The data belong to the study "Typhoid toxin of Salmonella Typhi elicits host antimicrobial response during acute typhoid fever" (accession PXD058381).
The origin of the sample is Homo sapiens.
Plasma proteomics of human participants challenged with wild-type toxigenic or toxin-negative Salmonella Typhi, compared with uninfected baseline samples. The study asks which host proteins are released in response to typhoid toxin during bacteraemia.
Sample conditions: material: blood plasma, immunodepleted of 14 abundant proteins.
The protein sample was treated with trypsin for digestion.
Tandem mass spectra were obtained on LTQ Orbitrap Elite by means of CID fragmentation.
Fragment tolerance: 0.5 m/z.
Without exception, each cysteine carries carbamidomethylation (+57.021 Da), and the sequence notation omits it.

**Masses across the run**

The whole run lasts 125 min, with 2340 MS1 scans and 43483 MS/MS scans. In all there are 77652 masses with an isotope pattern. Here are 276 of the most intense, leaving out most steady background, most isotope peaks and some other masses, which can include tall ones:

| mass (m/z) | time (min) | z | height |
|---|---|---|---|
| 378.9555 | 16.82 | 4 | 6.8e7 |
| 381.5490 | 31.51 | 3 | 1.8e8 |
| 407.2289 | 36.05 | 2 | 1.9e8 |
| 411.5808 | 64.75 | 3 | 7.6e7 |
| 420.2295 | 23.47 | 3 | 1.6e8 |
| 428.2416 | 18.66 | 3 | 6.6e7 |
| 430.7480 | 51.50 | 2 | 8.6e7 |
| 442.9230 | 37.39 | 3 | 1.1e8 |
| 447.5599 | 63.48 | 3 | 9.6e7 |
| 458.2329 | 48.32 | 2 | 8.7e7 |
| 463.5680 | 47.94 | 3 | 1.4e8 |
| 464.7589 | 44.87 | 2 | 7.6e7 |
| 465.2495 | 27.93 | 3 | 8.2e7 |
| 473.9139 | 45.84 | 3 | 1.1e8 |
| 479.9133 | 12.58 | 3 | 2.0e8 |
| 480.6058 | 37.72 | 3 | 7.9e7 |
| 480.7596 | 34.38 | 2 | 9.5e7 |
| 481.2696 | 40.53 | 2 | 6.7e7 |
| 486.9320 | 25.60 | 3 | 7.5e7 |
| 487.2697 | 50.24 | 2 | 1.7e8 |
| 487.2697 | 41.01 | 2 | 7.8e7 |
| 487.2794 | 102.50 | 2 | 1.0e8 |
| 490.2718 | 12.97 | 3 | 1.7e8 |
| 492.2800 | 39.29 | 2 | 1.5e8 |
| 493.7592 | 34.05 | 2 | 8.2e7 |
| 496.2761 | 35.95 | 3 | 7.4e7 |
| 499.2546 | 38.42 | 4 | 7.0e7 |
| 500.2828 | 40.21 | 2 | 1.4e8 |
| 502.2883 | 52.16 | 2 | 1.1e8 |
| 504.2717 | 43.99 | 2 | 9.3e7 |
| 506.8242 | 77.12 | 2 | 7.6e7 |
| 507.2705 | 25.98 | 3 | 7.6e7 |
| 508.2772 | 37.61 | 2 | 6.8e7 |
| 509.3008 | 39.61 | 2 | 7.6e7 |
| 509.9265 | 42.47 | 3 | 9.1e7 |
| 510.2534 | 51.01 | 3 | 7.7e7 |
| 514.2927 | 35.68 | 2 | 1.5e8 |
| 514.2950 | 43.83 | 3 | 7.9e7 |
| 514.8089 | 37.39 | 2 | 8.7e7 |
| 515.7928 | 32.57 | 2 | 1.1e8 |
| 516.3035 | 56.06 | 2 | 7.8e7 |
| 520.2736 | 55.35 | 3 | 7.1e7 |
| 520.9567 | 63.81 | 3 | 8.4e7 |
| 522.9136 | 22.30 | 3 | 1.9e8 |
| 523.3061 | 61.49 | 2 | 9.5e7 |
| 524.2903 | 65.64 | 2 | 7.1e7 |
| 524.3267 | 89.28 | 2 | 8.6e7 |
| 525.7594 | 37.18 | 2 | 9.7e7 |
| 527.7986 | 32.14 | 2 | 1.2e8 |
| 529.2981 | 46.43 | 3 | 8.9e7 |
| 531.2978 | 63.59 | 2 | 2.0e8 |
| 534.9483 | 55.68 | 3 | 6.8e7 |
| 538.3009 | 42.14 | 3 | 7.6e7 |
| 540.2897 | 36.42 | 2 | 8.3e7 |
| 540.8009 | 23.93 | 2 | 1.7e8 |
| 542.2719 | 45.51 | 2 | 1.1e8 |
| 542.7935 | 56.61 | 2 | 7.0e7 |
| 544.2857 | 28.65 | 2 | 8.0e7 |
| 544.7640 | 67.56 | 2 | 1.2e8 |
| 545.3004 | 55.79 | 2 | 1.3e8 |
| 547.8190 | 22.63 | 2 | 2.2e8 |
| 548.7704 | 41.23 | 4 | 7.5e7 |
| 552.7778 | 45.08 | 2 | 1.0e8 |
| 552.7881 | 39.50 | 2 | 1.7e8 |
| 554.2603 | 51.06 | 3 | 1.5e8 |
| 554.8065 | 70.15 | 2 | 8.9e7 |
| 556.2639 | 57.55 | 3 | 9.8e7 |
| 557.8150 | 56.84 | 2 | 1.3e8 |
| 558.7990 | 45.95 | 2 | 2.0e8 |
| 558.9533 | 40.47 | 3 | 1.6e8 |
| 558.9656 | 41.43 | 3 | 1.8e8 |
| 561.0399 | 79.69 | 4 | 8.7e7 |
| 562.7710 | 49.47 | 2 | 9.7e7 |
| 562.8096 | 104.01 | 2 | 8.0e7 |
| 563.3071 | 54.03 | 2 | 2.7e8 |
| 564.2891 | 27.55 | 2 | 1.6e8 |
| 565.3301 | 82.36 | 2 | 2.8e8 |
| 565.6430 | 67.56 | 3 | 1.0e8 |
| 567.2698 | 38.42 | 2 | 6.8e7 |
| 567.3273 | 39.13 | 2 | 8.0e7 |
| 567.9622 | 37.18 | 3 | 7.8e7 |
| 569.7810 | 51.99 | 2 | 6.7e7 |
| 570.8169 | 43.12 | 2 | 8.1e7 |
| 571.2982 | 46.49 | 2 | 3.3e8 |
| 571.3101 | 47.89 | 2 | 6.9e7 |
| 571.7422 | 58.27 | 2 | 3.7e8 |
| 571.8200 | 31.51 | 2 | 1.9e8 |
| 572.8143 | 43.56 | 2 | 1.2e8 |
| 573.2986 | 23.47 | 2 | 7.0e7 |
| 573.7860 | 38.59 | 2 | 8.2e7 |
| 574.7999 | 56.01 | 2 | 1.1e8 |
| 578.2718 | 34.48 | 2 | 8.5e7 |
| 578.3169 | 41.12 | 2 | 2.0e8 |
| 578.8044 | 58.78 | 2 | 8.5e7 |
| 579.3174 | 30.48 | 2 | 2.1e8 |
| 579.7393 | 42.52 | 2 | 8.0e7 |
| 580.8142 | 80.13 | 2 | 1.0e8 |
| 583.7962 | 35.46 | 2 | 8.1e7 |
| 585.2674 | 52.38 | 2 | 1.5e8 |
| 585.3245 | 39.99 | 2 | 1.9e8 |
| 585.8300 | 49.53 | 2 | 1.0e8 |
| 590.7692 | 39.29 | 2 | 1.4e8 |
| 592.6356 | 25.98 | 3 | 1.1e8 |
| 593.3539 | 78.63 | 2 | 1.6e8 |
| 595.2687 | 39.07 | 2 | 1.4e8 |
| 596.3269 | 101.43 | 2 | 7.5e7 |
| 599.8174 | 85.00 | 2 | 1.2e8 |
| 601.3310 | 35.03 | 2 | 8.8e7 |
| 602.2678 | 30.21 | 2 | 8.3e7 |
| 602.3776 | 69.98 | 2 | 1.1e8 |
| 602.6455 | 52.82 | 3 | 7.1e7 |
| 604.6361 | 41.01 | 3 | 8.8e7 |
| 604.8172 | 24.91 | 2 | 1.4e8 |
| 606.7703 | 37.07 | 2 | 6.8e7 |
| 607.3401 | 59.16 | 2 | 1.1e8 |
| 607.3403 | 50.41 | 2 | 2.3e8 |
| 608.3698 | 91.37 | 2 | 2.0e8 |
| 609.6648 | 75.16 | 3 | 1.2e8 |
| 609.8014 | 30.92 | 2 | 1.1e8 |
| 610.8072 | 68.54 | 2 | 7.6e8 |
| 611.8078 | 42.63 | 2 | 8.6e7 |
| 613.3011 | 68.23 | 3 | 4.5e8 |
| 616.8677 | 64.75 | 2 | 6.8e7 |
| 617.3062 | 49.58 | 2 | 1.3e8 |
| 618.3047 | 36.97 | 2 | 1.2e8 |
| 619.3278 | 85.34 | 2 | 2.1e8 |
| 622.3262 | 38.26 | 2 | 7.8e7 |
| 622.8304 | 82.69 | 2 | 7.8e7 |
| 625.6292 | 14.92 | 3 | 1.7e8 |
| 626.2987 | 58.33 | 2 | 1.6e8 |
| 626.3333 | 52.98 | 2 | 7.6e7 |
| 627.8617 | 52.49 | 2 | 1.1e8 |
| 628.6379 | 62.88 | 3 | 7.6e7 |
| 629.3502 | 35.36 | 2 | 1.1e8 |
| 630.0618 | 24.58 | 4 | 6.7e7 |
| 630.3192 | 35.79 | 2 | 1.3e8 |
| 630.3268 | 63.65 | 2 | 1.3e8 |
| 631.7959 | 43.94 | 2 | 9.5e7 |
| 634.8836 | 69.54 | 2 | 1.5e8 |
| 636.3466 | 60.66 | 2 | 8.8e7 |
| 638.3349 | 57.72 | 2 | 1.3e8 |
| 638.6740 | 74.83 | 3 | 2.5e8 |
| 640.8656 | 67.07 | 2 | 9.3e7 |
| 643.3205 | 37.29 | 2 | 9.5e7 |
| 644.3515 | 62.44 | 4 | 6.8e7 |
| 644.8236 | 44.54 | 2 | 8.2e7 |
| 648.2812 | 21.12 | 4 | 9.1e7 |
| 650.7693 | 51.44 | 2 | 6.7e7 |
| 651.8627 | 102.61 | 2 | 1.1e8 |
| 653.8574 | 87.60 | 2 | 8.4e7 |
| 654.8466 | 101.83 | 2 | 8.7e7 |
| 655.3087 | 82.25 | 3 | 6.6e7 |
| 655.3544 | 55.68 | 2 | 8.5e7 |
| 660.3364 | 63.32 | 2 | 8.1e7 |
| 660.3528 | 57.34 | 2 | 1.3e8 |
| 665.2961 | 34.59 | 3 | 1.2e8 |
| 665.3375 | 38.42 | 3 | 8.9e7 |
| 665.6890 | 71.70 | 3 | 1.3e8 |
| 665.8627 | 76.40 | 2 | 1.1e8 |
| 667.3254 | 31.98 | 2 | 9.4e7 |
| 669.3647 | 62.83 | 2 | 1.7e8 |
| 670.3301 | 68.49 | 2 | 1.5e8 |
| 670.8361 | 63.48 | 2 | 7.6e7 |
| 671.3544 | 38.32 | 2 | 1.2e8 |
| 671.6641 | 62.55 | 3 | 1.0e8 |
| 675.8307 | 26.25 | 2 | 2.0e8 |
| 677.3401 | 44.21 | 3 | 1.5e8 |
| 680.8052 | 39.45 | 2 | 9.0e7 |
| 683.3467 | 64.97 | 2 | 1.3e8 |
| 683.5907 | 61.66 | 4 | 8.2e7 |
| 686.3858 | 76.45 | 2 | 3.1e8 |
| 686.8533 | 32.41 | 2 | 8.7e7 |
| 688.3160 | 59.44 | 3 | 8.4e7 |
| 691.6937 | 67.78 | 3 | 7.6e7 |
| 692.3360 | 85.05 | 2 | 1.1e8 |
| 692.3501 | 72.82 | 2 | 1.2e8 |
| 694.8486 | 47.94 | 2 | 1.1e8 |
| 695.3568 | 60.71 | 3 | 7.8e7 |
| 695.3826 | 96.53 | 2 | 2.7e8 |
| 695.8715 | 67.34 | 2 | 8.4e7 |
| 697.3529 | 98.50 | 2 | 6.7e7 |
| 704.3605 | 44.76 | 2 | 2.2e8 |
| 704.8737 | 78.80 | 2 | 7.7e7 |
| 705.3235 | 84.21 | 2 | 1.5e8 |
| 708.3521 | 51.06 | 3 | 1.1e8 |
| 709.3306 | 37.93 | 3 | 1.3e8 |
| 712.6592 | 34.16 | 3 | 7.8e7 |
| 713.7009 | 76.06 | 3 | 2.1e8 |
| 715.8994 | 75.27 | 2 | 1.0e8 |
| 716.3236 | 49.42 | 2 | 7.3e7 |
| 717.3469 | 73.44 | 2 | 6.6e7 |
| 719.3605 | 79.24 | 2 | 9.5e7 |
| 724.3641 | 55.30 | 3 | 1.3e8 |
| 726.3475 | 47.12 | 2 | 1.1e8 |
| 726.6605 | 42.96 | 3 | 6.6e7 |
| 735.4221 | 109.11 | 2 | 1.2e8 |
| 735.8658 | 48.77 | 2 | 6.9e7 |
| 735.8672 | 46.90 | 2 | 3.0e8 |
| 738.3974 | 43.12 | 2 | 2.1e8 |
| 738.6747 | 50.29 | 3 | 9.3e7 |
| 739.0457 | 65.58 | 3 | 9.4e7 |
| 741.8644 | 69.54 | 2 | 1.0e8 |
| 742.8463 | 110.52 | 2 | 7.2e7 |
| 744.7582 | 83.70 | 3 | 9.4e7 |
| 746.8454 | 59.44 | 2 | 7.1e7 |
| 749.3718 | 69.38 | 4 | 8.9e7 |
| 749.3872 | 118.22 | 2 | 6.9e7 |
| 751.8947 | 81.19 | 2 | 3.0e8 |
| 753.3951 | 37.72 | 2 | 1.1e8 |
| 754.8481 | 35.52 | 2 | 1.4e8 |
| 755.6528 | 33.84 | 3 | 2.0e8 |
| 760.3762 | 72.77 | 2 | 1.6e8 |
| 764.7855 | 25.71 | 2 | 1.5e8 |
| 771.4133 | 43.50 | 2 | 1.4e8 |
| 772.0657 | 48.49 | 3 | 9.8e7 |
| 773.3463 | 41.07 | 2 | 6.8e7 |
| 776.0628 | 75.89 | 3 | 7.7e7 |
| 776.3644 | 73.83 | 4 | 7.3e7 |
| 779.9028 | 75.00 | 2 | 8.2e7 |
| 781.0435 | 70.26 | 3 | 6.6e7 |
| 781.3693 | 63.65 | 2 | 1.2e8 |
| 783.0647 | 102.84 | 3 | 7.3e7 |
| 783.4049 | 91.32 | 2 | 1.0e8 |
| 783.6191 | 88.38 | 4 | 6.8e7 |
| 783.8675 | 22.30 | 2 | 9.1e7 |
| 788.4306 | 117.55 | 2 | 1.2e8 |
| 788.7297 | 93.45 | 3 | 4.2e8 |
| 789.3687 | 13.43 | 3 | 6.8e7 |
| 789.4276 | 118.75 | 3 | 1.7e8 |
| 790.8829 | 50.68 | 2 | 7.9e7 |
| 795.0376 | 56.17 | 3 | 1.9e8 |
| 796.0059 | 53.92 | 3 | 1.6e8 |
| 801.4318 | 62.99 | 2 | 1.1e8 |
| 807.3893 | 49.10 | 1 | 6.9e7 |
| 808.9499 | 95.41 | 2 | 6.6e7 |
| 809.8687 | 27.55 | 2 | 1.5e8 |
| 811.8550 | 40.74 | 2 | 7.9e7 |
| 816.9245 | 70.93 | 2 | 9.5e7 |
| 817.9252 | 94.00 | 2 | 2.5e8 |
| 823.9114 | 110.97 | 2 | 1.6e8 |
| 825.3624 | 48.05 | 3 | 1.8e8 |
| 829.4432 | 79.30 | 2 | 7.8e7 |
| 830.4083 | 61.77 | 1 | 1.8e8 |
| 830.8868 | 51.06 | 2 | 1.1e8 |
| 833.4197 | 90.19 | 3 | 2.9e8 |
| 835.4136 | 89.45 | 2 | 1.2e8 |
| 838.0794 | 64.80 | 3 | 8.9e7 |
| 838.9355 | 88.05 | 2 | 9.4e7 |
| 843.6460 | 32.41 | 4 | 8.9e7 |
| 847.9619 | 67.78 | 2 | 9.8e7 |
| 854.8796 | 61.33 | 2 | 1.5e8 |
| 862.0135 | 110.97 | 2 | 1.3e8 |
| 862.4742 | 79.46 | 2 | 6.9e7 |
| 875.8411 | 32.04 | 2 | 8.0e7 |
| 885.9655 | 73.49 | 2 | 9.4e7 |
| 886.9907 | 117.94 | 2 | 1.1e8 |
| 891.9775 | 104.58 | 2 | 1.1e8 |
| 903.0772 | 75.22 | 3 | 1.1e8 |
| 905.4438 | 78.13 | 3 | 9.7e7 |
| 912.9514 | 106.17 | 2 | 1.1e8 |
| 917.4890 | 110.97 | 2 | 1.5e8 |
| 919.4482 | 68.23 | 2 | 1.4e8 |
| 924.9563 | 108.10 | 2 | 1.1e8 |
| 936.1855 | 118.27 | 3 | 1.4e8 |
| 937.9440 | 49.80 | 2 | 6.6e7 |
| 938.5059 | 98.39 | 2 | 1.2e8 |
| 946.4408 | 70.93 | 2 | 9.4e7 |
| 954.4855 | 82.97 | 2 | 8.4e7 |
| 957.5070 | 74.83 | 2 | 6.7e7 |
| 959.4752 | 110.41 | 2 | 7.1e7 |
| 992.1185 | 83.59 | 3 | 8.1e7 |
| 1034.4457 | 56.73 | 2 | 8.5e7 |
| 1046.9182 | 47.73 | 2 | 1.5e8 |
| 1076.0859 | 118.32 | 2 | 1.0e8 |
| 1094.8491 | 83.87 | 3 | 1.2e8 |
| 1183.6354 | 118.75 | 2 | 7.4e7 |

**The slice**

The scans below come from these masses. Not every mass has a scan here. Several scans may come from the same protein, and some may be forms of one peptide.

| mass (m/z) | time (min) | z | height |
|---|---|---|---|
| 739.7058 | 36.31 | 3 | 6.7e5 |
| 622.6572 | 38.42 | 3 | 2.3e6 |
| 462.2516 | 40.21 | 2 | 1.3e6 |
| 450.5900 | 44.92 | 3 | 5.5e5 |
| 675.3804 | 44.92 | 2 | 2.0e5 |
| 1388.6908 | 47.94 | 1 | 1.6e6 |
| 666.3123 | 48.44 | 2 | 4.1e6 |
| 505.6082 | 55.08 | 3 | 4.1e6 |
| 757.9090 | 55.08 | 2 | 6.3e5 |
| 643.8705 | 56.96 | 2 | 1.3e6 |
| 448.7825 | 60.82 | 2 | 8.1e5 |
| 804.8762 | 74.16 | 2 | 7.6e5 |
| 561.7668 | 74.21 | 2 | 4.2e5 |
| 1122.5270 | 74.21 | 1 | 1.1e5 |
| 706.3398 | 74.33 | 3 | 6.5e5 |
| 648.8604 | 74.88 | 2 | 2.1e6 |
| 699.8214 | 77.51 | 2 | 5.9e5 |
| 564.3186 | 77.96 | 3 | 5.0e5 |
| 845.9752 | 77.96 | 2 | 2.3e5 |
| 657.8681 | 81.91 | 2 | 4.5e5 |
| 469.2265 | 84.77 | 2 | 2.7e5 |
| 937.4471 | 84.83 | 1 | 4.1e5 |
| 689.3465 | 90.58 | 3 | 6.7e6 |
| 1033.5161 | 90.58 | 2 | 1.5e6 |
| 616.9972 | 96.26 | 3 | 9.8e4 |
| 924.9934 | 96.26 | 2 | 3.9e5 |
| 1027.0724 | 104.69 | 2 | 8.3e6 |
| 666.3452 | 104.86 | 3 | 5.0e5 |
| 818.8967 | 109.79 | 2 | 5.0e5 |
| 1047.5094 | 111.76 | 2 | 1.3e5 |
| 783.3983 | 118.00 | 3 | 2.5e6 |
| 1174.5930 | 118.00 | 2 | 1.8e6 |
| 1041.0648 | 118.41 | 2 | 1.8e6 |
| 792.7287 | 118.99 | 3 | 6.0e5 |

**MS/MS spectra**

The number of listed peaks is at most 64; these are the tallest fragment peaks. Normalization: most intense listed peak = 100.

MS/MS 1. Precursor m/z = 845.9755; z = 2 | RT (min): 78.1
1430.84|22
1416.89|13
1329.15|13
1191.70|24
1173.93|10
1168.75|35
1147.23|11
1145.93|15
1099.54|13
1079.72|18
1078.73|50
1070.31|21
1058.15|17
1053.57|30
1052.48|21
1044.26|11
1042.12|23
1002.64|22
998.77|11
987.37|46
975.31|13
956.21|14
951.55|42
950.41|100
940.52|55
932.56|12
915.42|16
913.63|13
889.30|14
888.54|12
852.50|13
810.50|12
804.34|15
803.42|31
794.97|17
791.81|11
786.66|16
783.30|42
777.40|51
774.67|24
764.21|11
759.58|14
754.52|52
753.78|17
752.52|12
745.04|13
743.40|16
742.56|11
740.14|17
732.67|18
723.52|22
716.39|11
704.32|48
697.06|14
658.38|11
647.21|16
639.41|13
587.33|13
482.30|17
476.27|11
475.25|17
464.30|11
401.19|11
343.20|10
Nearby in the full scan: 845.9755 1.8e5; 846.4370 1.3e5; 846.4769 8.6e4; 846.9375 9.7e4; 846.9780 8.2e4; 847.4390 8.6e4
Call: ALVDTLKFVTQAEGAK [99%]
Protein: Apolipoprotein B-100 (APOB, P04114)
Fragment ions: {"475.25": "y5", "482.30": "b5-H2O", "704.32": "y7", "723.52": "b7-H2O", "803.42": "y8", "804.34": "y8 M+1", "810.50": "y15²⁺", "888.54": "b8", "932.56": "y9-H2O", "950.41": "y9", "951.55": "y9 M+1", "987.37": "b9", "1078.73": "y10", "1079.72": "y10 M+1", "1191.70": "y11", "1416.89": "b13"}

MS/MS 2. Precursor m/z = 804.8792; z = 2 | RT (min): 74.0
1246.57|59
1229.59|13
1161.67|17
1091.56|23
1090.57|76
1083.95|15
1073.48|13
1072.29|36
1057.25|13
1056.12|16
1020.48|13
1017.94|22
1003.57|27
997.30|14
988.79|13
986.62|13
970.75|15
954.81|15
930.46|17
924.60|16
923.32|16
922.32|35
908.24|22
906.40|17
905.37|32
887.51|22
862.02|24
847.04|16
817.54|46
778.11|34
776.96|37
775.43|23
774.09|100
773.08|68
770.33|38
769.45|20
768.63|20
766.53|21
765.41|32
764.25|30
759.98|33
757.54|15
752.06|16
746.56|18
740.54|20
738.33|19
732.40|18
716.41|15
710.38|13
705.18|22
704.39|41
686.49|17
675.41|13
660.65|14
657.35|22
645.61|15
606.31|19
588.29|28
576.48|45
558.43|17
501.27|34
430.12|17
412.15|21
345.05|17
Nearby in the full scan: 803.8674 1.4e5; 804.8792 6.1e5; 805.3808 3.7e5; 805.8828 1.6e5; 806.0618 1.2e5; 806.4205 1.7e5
Call: [Formyl]-SGSSTASWIQNVDTK [50%]; else SGS[Formyl]STASWIQNVDTK [15%]; else S[Formyl]GSSTASWIQNVDTK [10%]; else SGSS[Formyl]TASWIQNVDTK [5%]
Protein: Apolipoprotein B-100 (APOB, P04114)
Fragment ions for the first candidate: {"430.12": "b5-H2O", "501.27": "b6-H2O", "576.48": "y5", "588.29": "b7-H2O", "606.31": "b7", "675.41": "y12²⁺", "704.39": "y6", "817.54": "y7", "887.51": "b9-H2O", "905.37": "b9", "906.40": "b9 M+1", "1003.57": "y8", "1090.57": "y9", "1091.56": "y9 M+1", "1161.67": "y10", "1229.59": "b12-NH3", "1246.57": "b12"}

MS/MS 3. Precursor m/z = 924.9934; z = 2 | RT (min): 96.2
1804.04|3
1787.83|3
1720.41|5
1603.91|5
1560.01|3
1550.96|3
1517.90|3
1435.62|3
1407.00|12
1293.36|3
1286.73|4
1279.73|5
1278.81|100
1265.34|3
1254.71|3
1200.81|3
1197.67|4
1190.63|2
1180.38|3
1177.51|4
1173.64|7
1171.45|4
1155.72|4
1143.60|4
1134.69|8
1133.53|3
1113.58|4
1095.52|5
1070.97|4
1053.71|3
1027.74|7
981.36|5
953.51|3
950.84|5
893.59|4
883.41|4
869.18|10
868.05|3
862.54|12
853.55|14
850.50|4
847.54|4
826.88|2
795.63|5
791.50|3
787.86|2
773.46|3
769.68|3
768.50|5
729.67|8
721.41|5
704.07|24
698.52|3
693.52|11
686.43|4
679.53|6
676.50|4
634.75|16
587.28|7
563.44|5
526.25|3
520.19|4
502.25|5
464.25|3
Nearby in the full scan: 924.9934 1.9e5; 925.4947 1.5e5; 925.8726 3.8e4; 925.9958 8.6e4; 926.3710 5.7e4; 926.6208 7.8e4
Call: [Formyl]-DAVEKPQEFTIVAFVK [85%]
Protein: Apolipoprotein B-100 (APOB, P04114)
Fragment ions: {"464.25": "y4", "563.44": "y5", "676.50": "y6", "693.52": "b12²⁺", "704.07": "y12²⁺", "853.55": "y15²⁺", "1053.71": "y9", "1155.72": "b10-H2O", "1173.64": "b10", "1278.81": "y11", "1279.73": "y11 M+1", "1286.73": "b11", "1407.00": "y12", "1517.90": "y13-H2O", "1603.91": "b14"}

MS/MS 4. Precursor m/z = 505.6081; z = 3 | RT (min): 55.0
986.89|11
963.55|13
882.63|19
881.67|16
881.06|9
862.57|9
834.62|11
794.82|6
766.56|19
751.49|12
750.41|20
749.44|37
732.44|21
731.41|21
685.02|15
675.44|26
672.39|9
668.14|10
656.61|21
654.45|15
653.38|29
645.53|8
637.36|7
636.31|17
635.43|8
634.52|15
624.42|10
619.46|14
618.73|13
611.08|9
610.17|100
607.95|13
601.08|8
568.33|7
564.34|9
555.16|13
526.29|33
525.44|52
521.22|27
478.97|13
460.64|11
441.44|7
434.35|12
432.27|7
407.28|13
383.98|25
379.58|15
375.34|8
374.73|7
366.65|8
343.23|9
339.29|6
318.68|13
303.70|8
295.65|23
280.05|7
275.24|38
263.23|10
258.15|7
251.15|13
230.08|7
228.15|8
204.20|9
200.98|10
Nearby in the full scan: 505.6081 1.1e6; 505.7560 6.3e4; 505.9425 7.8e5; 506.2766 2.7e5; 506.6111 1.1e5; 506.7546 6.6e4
Call: [Formyl]-HIQNIDIQHLAGK [85%]
Protein: Apolipoprotein B-100 (APOB, P04114)
Fragment ions: {"204.20": "y2", "251.15": "a2", "258.15": "y3-NH3", "275.24": "y3", "383.98": "y7²⁺", "407.28": "b3", "441.44": "y8²⁺", "521.22": "b4", "525.44": "y5", "555.16": "y10²⁺", "564.34": "b9²⁺", "610.17": "y11-H2O²⁺", "634.52": "b5", "653.38": "y6", "654.45": "y6 M+1", "656.61": "b11²⁺", "675.44": "y12²⁺", "685.02": "b12²⁺", "749.44": "b6", "750.41": "b6 M+1", "766.56": "y7", "862.57": "b7", "881.67": "y8"}

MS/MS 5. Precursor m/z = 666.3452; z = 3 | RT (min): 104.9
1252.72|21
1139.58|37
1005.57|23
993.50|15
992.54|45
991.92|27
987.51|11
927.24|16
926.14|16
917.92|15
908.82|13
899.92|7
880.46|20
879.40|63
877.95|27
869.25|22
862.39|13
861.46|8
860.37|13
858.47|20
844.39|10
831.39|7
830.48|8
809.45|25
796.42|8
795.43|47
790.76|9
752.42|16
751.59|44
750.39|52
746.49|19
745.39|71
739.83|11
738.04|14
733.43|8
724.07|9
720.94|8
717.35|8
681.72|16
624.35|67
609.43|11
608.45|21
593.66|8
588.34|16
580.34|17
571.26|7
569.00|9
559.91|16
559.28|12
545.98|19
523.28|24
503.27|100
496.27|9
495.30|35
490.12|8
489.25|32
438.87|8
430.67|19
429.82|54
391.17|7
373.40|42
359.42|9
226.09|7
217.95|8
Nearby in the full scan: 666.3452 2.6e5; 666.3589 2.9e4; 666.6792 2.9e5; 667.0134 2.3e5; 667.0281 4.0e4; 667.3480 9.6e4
Call: [Formyl]-TIHDLHLFIENIDFNK [80%]; else T[Formyl]IHDLHLFIENIDFNK [5%]
Protein: Apolipoprotein B-100 (APOB, P04114)
Fragment ions for the first candidate: {"226.09": "b2-NH3", "373.40": "b6²⁺", "391.17": "y3-NH3", "429.82": "b7²⁺", "495.30": "b4", "496.27": "b4 M+1", "503.27": "b8²⁺", "523.28": "y4", "559.91": "b9²⁺", "608.45": "b5", "624.35": "b10²⁺", "681.72": "b11²⁺", "717.35": "a6", "738.04": "b12²⁺", "745.39": "b6", "746.49": "b6 M+1", "750.39": "y6", "795.43": "b13²⁺", "809.45": "y13²⁺", "830.48": "a7", "858.47": "b7", "862.39": "y7-NH3", "869.25": "b14²⁺ or y14-H2O²⁺", "877.95": "y14²⁺", "879.40": "y7", "880.46": "y7 M+1", "926.14": "b15²⁺", "987.51": "b8-H2O", "992.54": "y8", "993.50": "y8 M+1", "1005.57": "b8", "1139.58": "y9", "1252.72": "y10"}

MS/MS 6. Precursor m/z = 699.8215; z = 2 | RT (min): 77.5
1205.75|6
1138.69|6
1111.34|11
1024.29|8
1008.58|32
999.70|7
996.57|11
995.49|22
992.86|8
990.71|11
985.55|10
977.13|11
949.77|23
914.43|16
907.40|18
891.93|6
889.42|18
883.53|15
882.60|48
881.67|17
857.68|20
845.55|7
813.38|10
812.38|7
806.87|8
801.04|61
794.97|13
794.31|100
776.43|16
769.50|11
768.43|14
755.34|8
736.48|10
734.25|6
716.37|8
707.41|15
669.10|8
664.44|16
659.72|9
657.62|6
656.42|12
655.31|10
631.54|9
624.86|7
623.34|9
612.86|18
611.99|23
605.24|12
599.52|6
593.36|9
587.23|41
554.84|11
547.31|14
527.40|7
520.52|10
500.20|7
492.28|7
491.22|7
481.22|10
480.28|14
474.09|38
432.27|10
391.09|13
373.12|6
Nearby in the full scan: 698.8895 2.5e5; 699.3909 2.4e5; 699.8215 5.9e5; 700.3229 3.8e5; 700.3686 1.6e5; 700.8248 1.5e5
Call: [Formyl]-NTFTLSCDGSLR [90%]
Protein: Apolipoprotein B-100 (APOB, P04114)
Fragment ions: {"373.12": "b3-H2O", "391.09": "b3", "432.27": "y4", "474.09": "b4-H2O", "547.31": "y5", "587.23": "b5-H2O", "605.24": "b5", "707.41": "y6", "794.31": "y7", "889.42": "y8-H2O", "907.40": "y8", "1008.58": "y9", "1024.29": "b9", "1111.34": "b10"}

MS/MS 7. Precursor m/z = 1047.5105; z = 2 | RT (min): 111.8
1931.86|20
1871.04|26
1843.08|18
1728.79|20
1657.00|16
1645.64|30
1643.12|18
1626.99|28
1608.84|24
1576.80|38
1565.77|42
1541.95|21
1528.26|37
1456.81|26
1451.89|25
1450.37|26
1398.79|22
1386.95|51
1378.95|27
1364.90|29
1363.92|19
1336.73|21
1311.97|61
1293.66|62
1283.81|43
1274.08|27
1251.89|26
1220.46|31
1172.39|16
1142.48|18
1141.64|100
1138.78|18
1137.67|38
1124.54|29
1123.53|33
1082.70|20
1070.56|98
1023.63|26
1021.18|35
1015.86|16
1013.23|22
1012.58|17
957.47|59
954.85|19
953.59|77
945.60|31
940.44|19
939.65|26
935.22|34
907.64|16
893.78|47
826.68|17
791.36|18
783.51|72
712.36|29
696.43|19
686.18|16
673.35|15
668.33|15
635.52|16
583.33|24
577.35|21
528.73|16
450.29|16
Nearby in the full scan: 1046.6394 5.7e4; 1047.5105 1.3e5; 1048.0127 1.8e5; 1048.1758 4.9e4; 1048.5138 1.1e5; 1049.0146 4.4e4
Call: [Formyl]-FDHTNSLNIAGLSLDFSSK [80%]
Protein: Apolipoprotein B-100 (APOB, P04114), if the peptide is right
Fragment ions: {"450.29": "y4-H2O", "583.33": "y5", "696.43": "y6", "712.36": "b6-H2O", "783.51": "y7", "953.59": "y9", "957.47": "b8", "1070.56": "b9", "1123.53": "b10-H2O", "1124.54": "b10-H2O M+1", "1137.67": "y11", "1138.78": "y11 M+1", "1141.64": "b10", "1142.48": "b10 M+1", "1251.89": "y12", "1293.66": "b12-H2O", "1364.90": "y13", "1398.79": "b13", "1451.89": "y14", "1565.77": "y15", "1608.84": "b15-H2O", "1626.99": "b15"}

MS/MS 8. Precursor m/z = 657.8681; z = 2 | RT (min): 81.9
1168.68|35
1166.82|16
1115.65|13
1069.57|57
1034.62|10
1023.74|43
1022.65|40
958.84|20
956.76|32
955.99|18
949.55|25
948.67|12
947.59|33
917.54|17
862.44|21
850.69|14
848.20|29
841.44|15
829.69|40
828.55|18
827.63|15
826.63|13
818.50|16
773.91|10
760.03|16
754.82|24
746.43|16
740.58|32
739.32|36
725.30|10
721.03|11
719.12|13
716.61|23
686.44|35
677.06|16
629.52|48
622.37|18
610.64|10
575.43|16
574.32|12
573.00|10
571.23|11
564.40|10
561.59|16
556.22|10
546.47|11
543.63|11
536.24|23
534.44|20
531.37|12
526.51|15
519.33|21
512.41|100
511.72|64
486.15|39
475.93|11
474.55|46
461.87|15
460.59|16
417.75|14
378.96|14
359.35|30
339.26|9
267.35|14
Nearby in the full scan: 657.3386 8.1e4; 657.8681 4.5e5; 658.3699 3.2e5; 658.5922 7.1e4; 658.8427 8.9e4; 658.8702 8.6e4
Call: [Formyl]-NTLELSNGVIVK [90%]
Protein: Apolipoprotein B-100 (APOB, P04114)
Fragment ions: {"339.26": "b3-H2O", "359.35": "y3", "486.15": "b4", "629.52": "y6", "686.44": "b6", "716.61": "y7", "829.69": "y8", "956.76": "b9", "958.84": "y9", "1069.57": "b10", "1168.68": "b11"}

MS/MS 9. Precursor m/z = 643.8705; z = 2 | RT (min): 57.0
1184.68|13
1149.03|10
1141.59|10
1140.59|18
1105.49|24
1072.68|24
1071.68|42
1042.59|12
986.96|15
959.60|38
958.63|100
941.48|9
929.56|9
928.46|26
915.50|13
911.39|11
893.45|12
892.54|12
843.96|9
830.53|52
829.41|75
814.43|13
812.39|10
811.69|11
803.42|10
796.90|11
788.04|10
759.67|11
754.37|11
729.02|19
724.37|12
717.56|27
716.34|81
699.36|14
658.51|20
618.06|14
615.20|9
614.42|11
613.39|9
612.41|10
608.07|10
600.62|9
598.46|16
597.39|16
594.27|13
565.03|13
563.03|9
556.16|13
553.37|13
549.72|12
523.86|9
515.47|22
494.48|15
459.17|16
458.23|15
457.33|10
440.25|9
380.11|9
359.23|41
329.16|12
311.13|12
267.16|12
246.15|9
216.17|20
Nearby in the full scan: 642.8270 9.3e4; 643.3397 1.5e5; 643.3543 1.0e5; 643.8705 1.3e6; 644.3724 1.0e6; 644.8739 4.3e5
Against scan 8, this peptide measures about 28.00 Da lighter. Shared peaks include scan 8's y3, y7 and y9. Shifted by that mass: that scan's b6 to 658.51, b9 to 928.46, b11 to 1140.59.
Call: NTLELSNGVIVK [99%]
Protein: Apolipoprotein B-100 (APOB, P04114)
Fragment ions: {"216.17": "b2", "246.15": "y2", "311.13": "b3-H2O", "329.16": "b3", "359.23": "y3", "440.25": "b4-H2O or y4-H2O", "458.23": "b4 or y4", "515.47": "y5", "553.37": "b5-H2O", "612.41": "y6-NH3", "658.51": "b6", "699.36": "y7-NH3", "716.34": "y7", "754.37": "b7-H2O", "829.41": "y8 or b8", "911.39": "b9-NH3", "928.46": "b9", "929.56": "b9 M+1", "941.48": "y9-NH3", "958.63": "y9", "959.60": "y9 M+1", "1071.68": "y10", "1072.68": "y10 M+1", "1140.59": "b11", "1141.59": "b11 M+1"}

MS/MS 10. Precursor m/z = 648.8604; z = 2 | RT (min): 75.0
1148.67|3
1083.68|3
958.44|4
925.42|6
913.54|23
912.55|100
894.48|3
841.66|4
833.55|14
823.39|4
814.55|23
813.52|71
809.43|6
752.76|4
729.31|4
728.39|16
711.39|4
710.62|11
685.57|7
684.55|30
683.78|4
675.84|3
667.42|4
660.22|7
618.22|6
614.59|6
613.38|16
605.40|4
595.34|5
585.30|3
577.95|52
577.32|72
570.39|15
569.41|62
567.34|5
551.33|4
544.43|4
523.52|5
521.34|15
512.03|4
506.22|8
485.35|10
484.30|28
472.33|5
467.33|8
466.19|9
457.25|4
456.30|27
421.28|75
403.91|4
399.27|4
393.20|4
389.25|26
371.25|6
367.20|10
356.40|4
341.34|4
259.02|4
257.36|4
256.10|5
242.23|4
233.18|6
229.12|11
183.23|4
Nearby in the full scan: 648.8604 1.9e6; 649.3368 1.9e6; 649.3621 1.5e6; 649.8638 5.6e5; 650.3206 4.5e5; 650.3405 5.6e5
Call: [Formyl]-DLKVEDIPLAR [80%]
Protein: Apolipoprotein B-100 (APOB, P04114), if the peptide is right
Fragment ions: {"229.12": "a2 or y2-NH3", "341.34": "y3-H2O", "367.20": "b3-H2O", "421.28": "b7²⁺", "456.30": "y4", "457.25": "y4 M+1", "466.19": "b4-H2O", "484.30": "b4", "485.35": "b4 M+1", "569.41": "y5", "570.39": "y5 M+1", "577.32": "y10²⁺", "595.34": "b5-H2O", "613.38": "b5", "667.42": "y6-NH3", "684.55": "y6", "685.57": "y6 M+1", "728.39": "b6", "729.31": "b6 M+1", "813.52": "y7", "814.55": "y7 M+1", "823.39": "b7-H2O", "894.48": "y8-H2O", "912.55": "y8", "913.54": "y8 M+1"}

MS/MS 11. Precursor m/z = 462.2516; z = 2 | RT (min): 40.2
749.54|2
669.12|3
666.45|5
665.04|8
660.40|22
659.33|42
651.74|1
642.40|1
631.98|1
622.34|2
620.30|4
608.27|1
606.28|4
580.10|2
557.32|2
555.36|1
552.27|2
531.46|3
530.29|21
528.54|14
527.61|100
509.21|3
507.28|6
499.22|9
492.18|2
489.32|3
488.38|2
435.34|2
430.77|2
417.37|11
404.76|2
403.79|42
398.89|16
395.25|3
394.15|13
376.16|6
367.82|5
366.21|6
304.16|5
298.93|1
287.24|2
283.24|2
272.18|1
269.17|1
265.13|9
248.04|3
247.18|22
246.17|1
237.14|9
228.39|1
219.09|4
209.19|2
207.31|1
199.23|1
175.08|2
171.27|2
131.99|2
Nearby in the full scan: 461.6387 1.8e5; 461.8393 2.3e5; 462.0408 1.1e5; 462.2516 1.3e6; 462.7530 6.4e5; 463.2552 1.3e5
Call: [Formyl]-VHELIER [85%]
Protein: Apolipoprotein B-100 (APOB, P04114)
Fragment ions: {"237.14": "a2", "247.18": "b2-H2O", "265.13": "b2", "304.16": "y2", "366.21": "a3", "376.16": "b3-H2O", "394.15": "b3", "395.25": "b3 M+1", "398.89": "y6²⁺", "417.37": "y3", "489.32": "b4-H2O", "507.28": "b4", "530.29": "y4", "531.46": "y4 M+1", "620.30": "b5", "659.33": "y5", "660.40": "y5 M+1"}

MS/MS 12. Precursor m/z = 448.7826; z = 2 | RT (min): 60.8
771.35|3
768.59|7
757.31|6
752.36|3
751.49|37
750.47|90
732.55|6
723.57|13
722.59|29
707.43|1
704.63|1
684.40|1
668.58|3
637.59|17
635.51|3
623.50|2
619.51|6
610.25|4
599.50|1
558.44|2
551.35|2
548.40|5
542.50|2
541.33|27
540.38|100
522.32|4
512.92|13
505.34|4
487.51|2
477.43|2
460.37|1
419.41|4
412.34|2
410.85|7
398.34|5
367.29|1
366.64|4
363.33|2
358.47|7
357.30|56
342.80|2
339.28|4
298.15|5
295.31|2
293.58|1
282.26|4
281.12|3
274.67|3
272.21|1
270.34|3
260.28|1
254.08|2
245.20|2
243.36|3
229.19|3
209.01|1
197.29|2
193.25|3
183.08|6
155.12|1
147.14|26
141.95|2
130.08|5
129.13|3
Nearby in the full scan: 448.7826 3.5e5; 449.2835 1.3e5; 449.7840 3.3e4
Call: [Formyl]-LRLEPLK [85%]
Protein: Apolipoprotein B-100 (APOB, P04114)
Fragment ions: {"129.13": "y1-H2O", "130.08": "y1-NH3", "147.14": "y1", "281.12": "b2-NH3", "298.15": "b2", "339.28": "y3-H2O", "357.30": "y3", "358.47": "y3 M+1", "522.32": "b4-H2O", "540.38": "b4", "541.33": "b4 M+1", "637.59": "b5", "732.55": "b6-H2O", "750.47": "b6", "751.49": "b6 M+1"}

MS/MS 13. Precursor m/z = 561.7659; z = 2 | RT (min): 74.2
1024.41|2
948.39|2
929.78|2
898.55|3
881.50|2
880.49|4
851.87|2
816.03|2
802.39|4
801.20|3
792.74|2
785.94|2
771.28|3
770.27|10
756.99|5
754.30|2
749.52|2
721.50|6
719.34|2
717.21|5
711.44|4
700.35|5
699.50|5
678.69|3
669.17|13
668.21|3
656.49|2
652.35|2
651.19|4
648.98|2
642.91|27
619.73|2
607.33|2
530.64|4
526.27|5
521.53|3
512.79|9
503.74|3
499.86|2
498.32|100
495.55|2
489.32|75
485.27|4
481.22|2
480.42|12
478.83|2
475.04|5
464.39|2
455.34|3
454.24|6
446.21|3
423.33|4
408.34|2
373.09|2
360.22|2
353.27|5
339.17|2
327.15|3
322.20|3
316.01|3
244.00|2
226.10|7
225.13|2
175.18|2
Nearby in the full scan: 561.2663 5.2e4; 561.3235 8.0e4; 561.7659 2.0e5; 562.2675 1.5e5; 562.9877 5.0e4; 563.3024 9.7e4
Call: [Formyl]-VPQTDMTFR [90%]
Protein: Apolipoprotein B-100 (APOB, P04114)
Fragment ions: {"175.18": "y1", "322.20": "y2", "353.27": "b3", "423.33": "y3", "454.24": "b4", "489.32": "y8-H2O²⁺", "498.32": "y8²⁺", "669.17": "y5", "770.27": "y6", "771.28": "y6 M+1", "880.49": "y7-H2O", "898.55": "y7"}

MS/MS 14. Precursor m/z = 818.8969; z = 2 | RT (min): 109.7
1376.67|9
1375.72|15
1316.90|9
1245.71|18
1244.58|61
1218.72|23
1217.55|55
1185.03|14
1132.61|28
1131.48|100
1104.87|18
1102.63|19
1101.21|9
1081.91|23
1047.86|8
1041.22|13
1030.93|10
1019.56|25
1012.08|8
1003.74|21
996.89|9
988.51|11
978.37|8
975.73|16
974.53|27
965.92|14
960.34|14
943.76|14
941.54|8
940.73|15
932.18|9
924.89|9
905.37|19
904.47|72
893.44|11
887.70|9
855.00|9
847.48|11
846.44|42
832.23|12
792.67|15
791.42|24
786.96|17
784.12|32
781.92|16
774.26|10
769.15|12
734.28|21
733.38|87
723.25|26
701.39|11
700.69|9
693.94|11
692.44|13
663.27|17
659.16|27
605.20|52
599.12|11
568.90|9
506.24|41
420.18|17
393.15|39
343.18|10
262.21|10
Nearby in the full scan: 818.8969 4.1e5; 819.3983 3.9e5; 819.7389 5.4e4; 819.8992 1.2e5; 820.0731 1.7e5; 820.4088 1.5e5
Call: [Formyl]-YEVDQQIQVLMDK [85%]
Protein: Apolipoprotein B-100 (APOB, P04114)
Fragment ions: {"262.21": "y2", "393.15": "y3", "420.18": "b3", "506.24": "y4", "605.20": "y5", "663.27": "b5", "733.38": "y6", "734.28": "y6 M+1", "774.26": "b6-NH3", "791.42": "b6", "846.44": "y7", "847.48": "y7 M+1", "904.47": "b7", "905.37": "b7 M+1", "974.53": "y8", "975.73": "y8 M+1", "1102.63": "y9", "1131.48": "b9", "1132.61": "b9 M+1", "1217.55": "y10", "1218.72": "y10 M+1", "1244.58": "b10", "1245.71": "b10 M+1", "1375.72": "b11", "1376.67": "b11 M+1"}

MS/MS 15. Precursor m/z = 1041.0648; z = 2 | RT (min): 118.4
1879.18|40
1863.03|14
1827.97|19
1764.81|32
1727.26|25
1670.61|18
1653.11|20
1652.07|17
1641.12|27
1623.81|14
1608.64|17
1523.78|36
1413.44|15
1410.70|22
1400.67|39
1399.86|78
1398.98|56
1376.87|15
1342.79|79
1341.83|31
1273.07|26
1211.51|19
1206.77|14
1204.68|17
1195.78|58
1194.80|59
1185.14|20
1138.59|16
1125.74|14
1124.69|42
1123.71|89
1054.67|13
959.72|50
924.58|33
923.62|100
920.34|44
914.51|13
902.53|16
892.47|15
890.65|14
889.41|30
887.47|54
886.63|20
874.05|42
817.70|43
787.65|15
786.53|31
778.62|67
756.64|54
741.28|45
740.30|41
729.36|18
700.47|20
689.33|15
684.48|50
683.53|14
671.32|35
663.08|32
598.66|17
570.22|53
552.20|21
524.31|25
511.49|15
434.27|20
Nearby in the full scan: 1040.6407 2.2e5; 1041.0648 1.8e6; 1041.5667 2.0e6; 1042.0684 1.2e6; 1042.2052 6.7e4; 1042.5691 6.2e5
Call: [Formyl]-ILGEELGFASLHDLQLLGK [85%]
Protein: Apolipoprotein B-100 (APOB, P04114)
Fragment ions: {"552.20": "b5-H2O", "570.22": "b5", "671.32": "y6", "683.53": "b6", "740.30": "b7", "756.64": "y14²⁺", "786.53": "y7", "787.65": "y7 M+1", "887.47": "b8", "923.62": "y8", "924.58": "y8 M+1", "1123.71": "y10", "1124.69": "y10 M+1", "1194.80": "y11", "1341.83": "y12", "1398.98": "y13", "1410.70": "b13", "1523.78": "b14", "1623.81": "y15-NH3 or a15", "1641.12": "y15", "1652.07": "b15", "1653.11": "b15 M+1", "1764.81": "b16"}

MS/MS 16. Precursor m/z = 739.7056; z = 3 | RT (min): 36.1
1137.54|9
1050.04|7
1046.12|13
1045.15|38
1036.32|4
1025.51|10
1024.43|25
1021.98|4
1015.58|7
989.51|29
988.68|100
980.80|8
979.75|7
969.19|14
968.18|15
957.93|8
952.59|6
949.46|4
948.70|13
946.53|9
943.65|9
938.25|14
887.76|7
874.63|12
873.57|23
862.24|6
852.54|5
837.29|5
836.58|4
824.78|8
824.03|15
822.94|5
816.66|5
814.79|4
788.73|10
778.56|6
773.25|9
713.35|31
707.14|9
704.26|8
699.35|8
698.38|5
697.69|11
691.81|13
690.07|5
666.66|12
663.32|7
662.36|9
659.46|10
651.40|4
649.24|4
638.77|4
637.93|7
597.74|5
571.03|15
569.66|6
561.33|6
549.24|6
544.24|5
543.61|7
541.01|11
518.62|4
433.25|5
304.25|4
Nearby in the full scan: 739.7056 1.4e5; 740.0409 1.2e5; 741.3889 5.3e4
Call: KITEVALMGHLSCDTKEER [99%]
Protein: Apolipoprotein B-100 (APOB, P04114)
Fragment ions: {"304.25": "y2", "433.25": "y3", "541.01": "b10²⁺", "544.24": "y4-NH3", "561.33": "y4", "637.93": "y10²⁺", "659.46": "y17³⁺", "662.36": "y5", "666.66": "y11²⁺", "778.56": "b14²⁺", "788.73": "y13²⁺", "824.03": "y14²⁺", "873.57": "y15²⁺", "938.25": "y16²⁺", "943.65": "b9", "948.70": "b17-H2O²⁺", "988.68": "y17²⁺", "1021.98": "b18²⁺", "1024.43": "y8", "1025.51": "y8 M+1", "1045.15": "y18²⁺", "1137.54": "y9"}

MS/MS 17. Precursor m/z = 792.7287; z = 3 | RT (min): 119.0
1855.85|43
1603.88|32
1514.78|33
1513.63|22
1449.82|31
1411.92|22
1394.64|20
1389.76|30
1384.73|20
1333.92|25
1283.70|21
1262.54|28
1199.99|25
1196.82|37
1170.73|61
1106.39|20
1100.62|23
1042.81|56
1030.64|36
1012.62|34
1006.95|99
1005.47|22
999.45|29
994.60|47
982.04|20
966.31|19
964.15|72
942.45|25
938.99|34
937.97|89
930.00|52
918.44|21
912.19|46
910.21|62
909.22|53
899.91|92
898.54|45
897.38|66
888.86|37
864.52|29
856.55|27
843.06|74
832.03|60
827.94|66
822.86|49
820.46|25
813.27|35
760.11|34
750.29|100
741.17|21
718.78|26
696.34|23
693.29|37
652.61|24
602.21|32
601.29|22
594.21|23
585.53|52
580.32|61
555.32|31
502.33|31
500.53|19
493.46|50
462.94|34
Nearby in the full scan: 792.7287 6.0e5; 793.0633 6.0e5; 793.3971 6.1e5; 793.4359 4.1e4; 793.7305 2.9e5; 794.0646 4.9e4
Call: [Formyl]-CSLLVLENELNAELGLSGASMK [85%]
Protein: Apolipoprotein B-100 (APOB, P04114)
Fragment ions: {"493.46": "y5", "502.33": "b4", "580.32": "y6", "601.29": "b5", "693.29": "y7", "696.34": "b6-H2O", "750.29": "y8", "832.03": "y16²⁺", "888.86": "y17²⁺", "937.97": "y18²⁺", "942.45": "b17²⁺", "994.60": "y19²⁺", "1006.95": "b19²⁺", "1106.39": "b21-H2O²⁺", "1384.73": "b12", "1513.63": "b13"}

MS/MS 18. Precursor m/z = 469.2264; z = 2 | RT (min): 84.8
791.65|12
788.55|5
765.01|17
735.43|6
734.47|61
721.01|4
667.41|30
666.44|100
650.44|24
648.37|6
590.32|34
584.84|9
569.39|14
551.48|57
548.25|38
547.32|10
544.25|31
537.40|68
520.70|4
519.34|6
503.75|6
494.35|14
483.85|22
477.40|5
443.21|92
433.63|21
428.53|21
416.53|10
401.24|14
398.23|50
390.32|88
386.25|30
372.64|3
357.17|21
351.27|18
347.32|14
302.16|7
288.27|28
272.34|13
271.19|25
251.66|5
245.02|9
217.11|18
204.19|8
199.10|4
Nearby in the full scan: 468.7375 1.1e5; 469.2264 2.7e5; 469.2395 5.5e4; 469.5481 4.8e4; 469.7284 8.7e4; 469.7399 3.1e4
Call: [Formyl]-GMALFGEGK [90%]
Protein: Apolipoprotein B-100 (APOB, P04114)
Fragment ions: {"199.10": "b2-H2O", "204.19": "y2", "217.11": "b2", "271.19": "b3-NH3", "288.27": "b3", "390.32": "y4", "401.24": "b4", "519.34": "y5-H2O", "537.40": "y5", "548.25": "b5", "650.44": "y6", "734.47": "b7", "735.43": "b7 M+1"}

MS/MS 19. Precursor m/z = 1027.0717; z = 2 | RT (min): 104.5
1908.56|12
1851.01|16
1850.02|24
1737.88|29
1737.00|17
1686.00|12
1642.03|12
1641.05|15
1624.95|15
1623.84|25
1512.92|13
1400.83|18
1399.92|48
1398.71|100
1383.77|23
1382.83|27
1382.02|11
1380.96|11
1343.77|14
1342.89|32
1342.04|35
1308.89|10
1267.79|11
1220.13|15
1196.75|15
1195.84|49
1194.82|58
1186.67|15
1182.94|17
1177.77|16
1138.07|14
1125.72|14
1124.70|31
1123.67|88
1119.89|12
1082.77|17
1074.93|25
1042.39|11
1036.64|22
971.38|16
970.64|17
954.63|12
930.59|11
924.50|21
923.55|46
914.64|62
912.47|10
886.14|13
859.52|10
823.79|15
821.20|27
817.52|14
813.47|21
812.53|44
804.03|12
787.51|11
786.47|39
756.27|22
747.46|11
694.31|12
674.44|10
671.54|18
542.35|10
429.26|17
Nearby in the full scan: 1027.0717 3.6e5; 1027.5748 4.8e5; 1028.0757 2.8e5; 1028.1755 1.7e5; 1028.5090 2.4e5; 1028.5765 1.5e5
Against scan 15, the neutral mass is about 27.99 Da lighter. The peaks in common include that scan's y7, y8, y10, y11, y13 and y15. Moved by the same mass: that scan's b5 to 542.35, b8 to 859.52, b13 to 1382.83, b15 to 1623.84, b16 to 1737.00.
Call: ILGEELGFASLHDLQLLGK [99%]
Protein: Apolipoprotein B-100 (APOB, P04114)
Fragment ions: {"542.35": "b5", "671.54": "y6 or y12²⁺", "694.31": "b7-H2O", "747.46": "y14-H2O²⁺", "786.47": "y7", "787.51": "y7 M+1", "812.53": "b15²⁺", "821.20": "y15²⁺", "859.52": "b8", "912.47": "b9-H2O", "923.55": "y8", "924.50": "y8 M+1", "930.59": "b9", "970.64": "y18²⁺", "1036.64": "y9", "1123.67": "y10", "1124.70": "y10 M+1", "1194.82": "y11", "1195.84": "y11 M+1", "1267.79": "b12", "1382.83": "b13", "1383.77": "b13 M+1", "1398.71": "y13", "1623.84": "b15", "1624.95": "b15 M+1", "1641.05": "y15", "1642.03": "y15 M+1", "1737.00": "b16", "1850.02": "b17", "1851.01": "b17 M+1"}

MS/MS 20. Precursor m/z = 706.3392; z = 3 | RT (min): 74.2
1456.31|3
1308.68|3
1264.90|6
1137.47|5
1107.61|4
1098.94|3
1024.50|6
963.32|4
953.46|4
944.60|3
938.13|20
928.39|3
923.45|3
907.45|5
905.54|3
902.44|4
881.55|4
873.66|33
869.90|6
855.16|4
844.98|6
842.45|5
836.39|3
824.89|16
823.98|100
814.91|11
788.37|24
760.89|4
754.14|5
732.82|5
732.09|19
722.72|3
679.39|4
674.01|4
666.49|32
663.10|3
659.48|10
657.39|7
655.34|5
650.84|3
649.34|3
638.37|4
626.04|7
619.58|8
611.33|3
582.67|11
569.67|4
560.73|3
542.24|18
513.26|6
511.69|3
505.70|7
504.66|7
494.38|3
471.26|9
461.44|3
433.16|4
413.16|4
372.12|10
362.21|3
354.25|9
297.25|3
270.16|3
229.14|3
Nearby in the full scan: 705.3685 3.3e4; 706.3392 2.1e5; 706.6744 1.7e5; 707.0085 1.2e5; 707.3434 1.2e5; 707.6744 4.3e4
Against scan 16, the neutral mass is about 100.10 Da lighter. Shared peaks include scan 16's y8, y9, y11²⁺, y13²⁺, y14²⁺, y15²⁺, y16²⁺ and y17³⁺.
Call: [Formyl]-ITEVALMGHLSCDTKEER [85%]
Protein: Apolipoprotein B-100 (APOB, P04114)
Fragment ions: {"354.25": "b3-H2O", "372.12": "b3", "433.16": "y3", "471.26": "b4", "542.24": "b5", "582.67": "y15³⁺", "655.34": "b6", "659.48": "y17³⁺", "666.49": "y11²⁺", "732.09": "y12²⁺", "788.37": "y13²⁺", "814.91": "y14-H2O²⁺", "823.98": "y14²⁺", "873.66": "y15²⁺", "907.45": "b16²⁺", "938.13": "y16²⁺", "1024.50": "y8", "1137.47": "y9"}

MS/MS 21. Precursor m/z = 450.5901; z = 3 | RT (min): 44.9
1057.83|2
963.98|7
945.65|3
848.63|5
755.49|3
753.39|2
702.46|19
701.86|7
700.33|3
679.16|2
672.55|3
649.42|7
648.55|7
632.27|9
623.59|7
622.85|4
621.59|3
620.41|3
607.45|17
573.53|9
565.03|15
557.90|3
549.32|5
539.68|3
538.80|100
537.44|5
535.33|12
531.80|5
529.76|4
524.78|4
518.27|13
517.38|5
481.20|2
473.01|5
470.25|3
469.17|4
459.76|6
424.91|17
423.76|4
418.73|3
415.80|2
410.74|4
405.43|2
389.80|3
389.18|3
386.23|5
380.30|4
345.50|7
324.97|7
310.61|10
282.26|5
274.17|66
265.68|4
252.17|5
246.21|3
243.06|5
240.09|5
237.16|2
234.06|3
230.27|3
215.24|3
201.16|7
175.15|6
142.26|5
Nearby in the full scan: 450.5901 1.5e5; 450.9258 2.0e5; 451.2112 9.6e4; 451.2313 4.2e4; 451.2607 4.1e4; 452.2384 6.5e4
Call: [Formyl]-LKQHIEAIDVR [85%]
Protein: Apolipoprotein B-100 (APOB, P04114)
Fragment ions: {"142.26": "b1", "175.15": "y1", "274.17": "y2", "424.91": "b7²⁺", "517.38": "b4-H2O", "518.27": "b4-NH3", "535.33": "b4", "538.80": "b9²⁺", "573.53": "y5", "648.55": "b5", "702.46": "y6", "848.63": "b7"}

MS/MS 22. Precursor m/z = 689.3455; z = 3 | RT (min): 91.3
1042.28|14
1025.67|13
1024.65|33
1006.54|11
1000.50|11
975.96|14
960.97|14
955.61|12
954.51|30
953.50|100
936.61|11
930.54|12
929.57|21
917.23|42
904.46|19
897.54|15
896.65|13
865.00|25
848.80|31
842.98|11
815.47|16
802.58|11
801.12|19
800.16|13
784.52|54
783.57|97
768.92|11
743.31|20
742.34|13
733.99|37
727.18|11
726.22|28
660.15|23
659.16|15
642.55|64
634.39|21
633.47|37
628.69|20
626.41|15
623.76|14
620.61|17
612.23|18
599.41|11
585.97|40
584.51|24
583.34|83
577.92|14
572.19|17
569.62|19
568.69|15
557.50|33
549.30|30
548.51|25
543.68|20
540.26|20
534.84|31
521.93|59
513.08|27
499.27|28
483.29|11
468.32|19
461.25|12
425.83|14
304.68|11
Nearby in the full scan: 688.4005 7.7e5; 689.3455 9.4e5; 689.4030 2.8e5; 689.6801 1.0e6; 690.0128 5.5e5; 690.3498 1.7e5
Call: FDHTNSLNIAGLSLDFSSK [99%]
Protein: Apolipoprotein B-100 (APOB, P04114)
Fragment ions: {"468.32": "y4", "483.29": "b4-H2O", "513.08": "y10²⁺ or b9-H2O²⁺", "521.93": "b9²⁺", "557.50": "b10²⁺", "569.62": "y11²⁺", "583.34": "y5", "584.51": "y5 M+1", "585.97": "b11²⁺", "626.41": "y12²⁺", "633.47": "b12-H2O²⁺", "642.55": "b12²⁺", "783.57": "y7 or y15²⁺", "800.16": "b15²⁺", "815.47": "b7", "896.65": "y8", "917.23": "b17²⁺", "929.57": "b8", "930.54": "b8 M+1", "953.50": "y9", "954.51": "y9 M+1", "1024.65": "y10", "1025.67": "y10 M+1"}

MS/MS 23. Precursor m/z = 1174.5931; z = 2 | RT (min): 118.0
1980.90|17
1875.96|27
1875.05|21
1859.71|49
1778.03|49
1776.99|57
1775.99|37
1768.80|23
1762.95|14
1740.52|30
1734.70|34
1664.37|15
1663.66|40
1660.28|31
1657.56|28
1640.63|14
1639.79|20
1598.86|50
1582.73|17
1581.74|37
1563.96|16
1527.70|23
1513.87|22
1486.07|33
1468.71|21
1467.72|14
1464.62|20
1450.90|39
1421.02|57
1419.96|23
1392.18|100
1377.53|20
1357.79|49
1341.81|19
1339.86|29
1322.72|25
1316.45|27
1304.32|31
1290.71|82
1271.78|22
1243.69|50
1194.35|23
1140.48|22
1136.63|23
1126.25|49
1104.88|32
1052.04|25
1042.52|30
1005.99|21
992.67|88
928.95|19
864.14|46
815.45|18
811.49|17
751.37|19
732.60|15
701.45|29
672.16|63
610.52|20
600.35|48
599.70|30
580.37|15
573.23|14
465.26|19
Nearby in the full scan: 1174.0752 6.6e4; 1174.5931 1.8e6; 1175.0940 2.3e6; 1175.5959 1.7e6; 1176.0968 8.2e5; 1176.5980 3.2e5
Call: CSLLVLENELNAELGLSGASMK [90%]
Protein: Apolipoprotein B-100 (APOB, P04114)
Fragment ions: {"580.37": "y6", "701.45": "y14-H2O²⁺", "815.45": "b7", "992.67": "y10", "1290.71": "y13", "1419.96": "y14", "1467.72": "b13-H2O", "1468.71": "b13-NH3", "1598.86": "b14", "1775.99": "y17", "1875.05": "y18", "1875.96": "y18 M+1"}

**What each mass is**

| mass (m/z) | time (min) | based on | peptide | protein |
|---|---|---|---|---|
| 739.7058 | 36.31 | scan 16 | KITEVALMGHLSCDTKEER | APOB |
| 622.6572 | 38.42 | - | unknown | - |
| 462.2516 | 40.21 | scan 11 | [Formyl]-VHELIER | APOB |
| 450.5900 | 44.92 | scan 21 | [Formyl]-LKQHIEAIDVR | APOB |
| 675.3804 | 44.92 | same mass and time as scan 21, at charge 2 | [Formyl]-LKQHIEAIDVR | APOB |
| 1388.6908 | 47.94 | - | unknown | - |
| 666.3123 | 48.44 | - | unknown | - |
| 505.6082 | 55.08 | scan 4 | [Formyl]-HIQNIDIQHLAGK | APOB |
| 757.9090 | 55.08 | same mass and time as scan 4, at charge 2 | [Formyl]-HIQNIDIQHLAGK | APOB |
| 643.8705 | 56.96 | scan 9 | NTLELSNGVIVK | APOB |
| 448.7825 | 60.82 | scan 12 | [Formyl]-LRLEPLK | APOB |
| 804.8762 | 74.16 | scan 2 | [Formyl]-SGSSTASWIQNVDTK (site uncertain) | APOB |
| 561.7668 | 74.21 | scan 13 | [Formyl]-VPQTDMTFR | APOB |
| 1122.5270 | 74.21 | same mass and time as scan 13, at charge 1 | [Formyl]-VPQTDMTFR | APOB |
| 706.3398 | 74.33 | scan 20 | [Formyl]-ITEVALMGHLSCDTKEER | APOB |
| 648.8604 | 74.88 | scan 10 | [Formyl]-DLKVEDIPLAR (uncertain) | APOB, if the peptide is right |
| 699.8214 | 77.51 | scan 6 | [Formyl]-NTFTLSCDGSLR | APOB |
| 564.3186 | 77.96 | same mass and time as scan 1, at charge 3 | ALVDTLKFVTQAEGAK | APOB |
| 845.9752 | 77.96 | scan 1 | ALVDTLKFVTQAEGAK | APOB |
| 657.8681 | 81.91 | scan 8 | [Formyl]-NTLELSNGVIVK | APOB |
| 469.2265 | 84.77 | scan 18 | [Formyl]-GMALFGEGK | APOB |
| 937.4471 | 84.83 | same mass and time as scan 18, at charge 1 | [Formyl]-GMALFGEGK | APOB |
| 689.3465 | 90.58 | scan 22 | FDHTNSLNIAGLSLDFSSK | APOB |
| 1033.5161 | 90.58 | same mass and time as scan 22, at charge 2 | FDHTNSLNIAGLSLDFSSK | APOB |
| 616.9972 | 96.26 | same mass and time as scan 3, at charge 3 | [Formyl]-DAVEKPQEFTIVAFVK | APOB |
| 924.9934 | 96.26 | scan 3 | [Formyl]-DAVEKPQEFTIVAFVK | APOB |
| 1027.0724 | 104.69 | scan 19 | ILGEELGFASLHDLQLLGK | APOB |
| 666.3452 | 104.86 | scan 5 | [Formyl]-TIHDLHLFIENIDFNK (site uncertain) | APOB |
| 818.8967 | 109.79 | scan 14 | [Formyl]-YEVDQQIQVLMDK | APOB |
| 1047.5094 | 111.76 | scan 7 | [Formyl]-FDHTNSLNIAGLSLDFSSK (uncertain) | APOB, if the peptide is right |
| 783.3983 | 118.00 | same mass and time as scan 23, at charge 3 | CSLLVLENELNAELGLSGASMK | APOB |
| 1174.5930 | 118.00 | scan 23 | CSLLVLENELNAELGLSGASMK | APOB |
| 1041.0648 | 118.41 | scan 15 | [Formyl]-ILGEELGFASLHDLQLLGK | APOB |
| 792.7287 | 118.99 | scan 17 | [Formyl]-CSLLVLENELNAELGLSGASMK | APOB |

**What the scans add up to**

- Scans 1, 2, 3, 4, 5, 6, 8, 9, 11, 12, 13, 14, 15, 16, 17, 18, 19, 20, 21, 22 and 23: 18 peptides of Apolipoprotein B-100 (APOB, P04114). These scans cover residues 779-797, 1028-1043, 1100-1118, 1216-1224, 1416-1427, 1662-1683, 1751-1769, 1814-1820, 2044-2059, 2225-2255, 2272-2295, 2341-2360, 2865-2876 and 3006-3014 of its 4563 residues. Scans 7 and 10 may belong here too.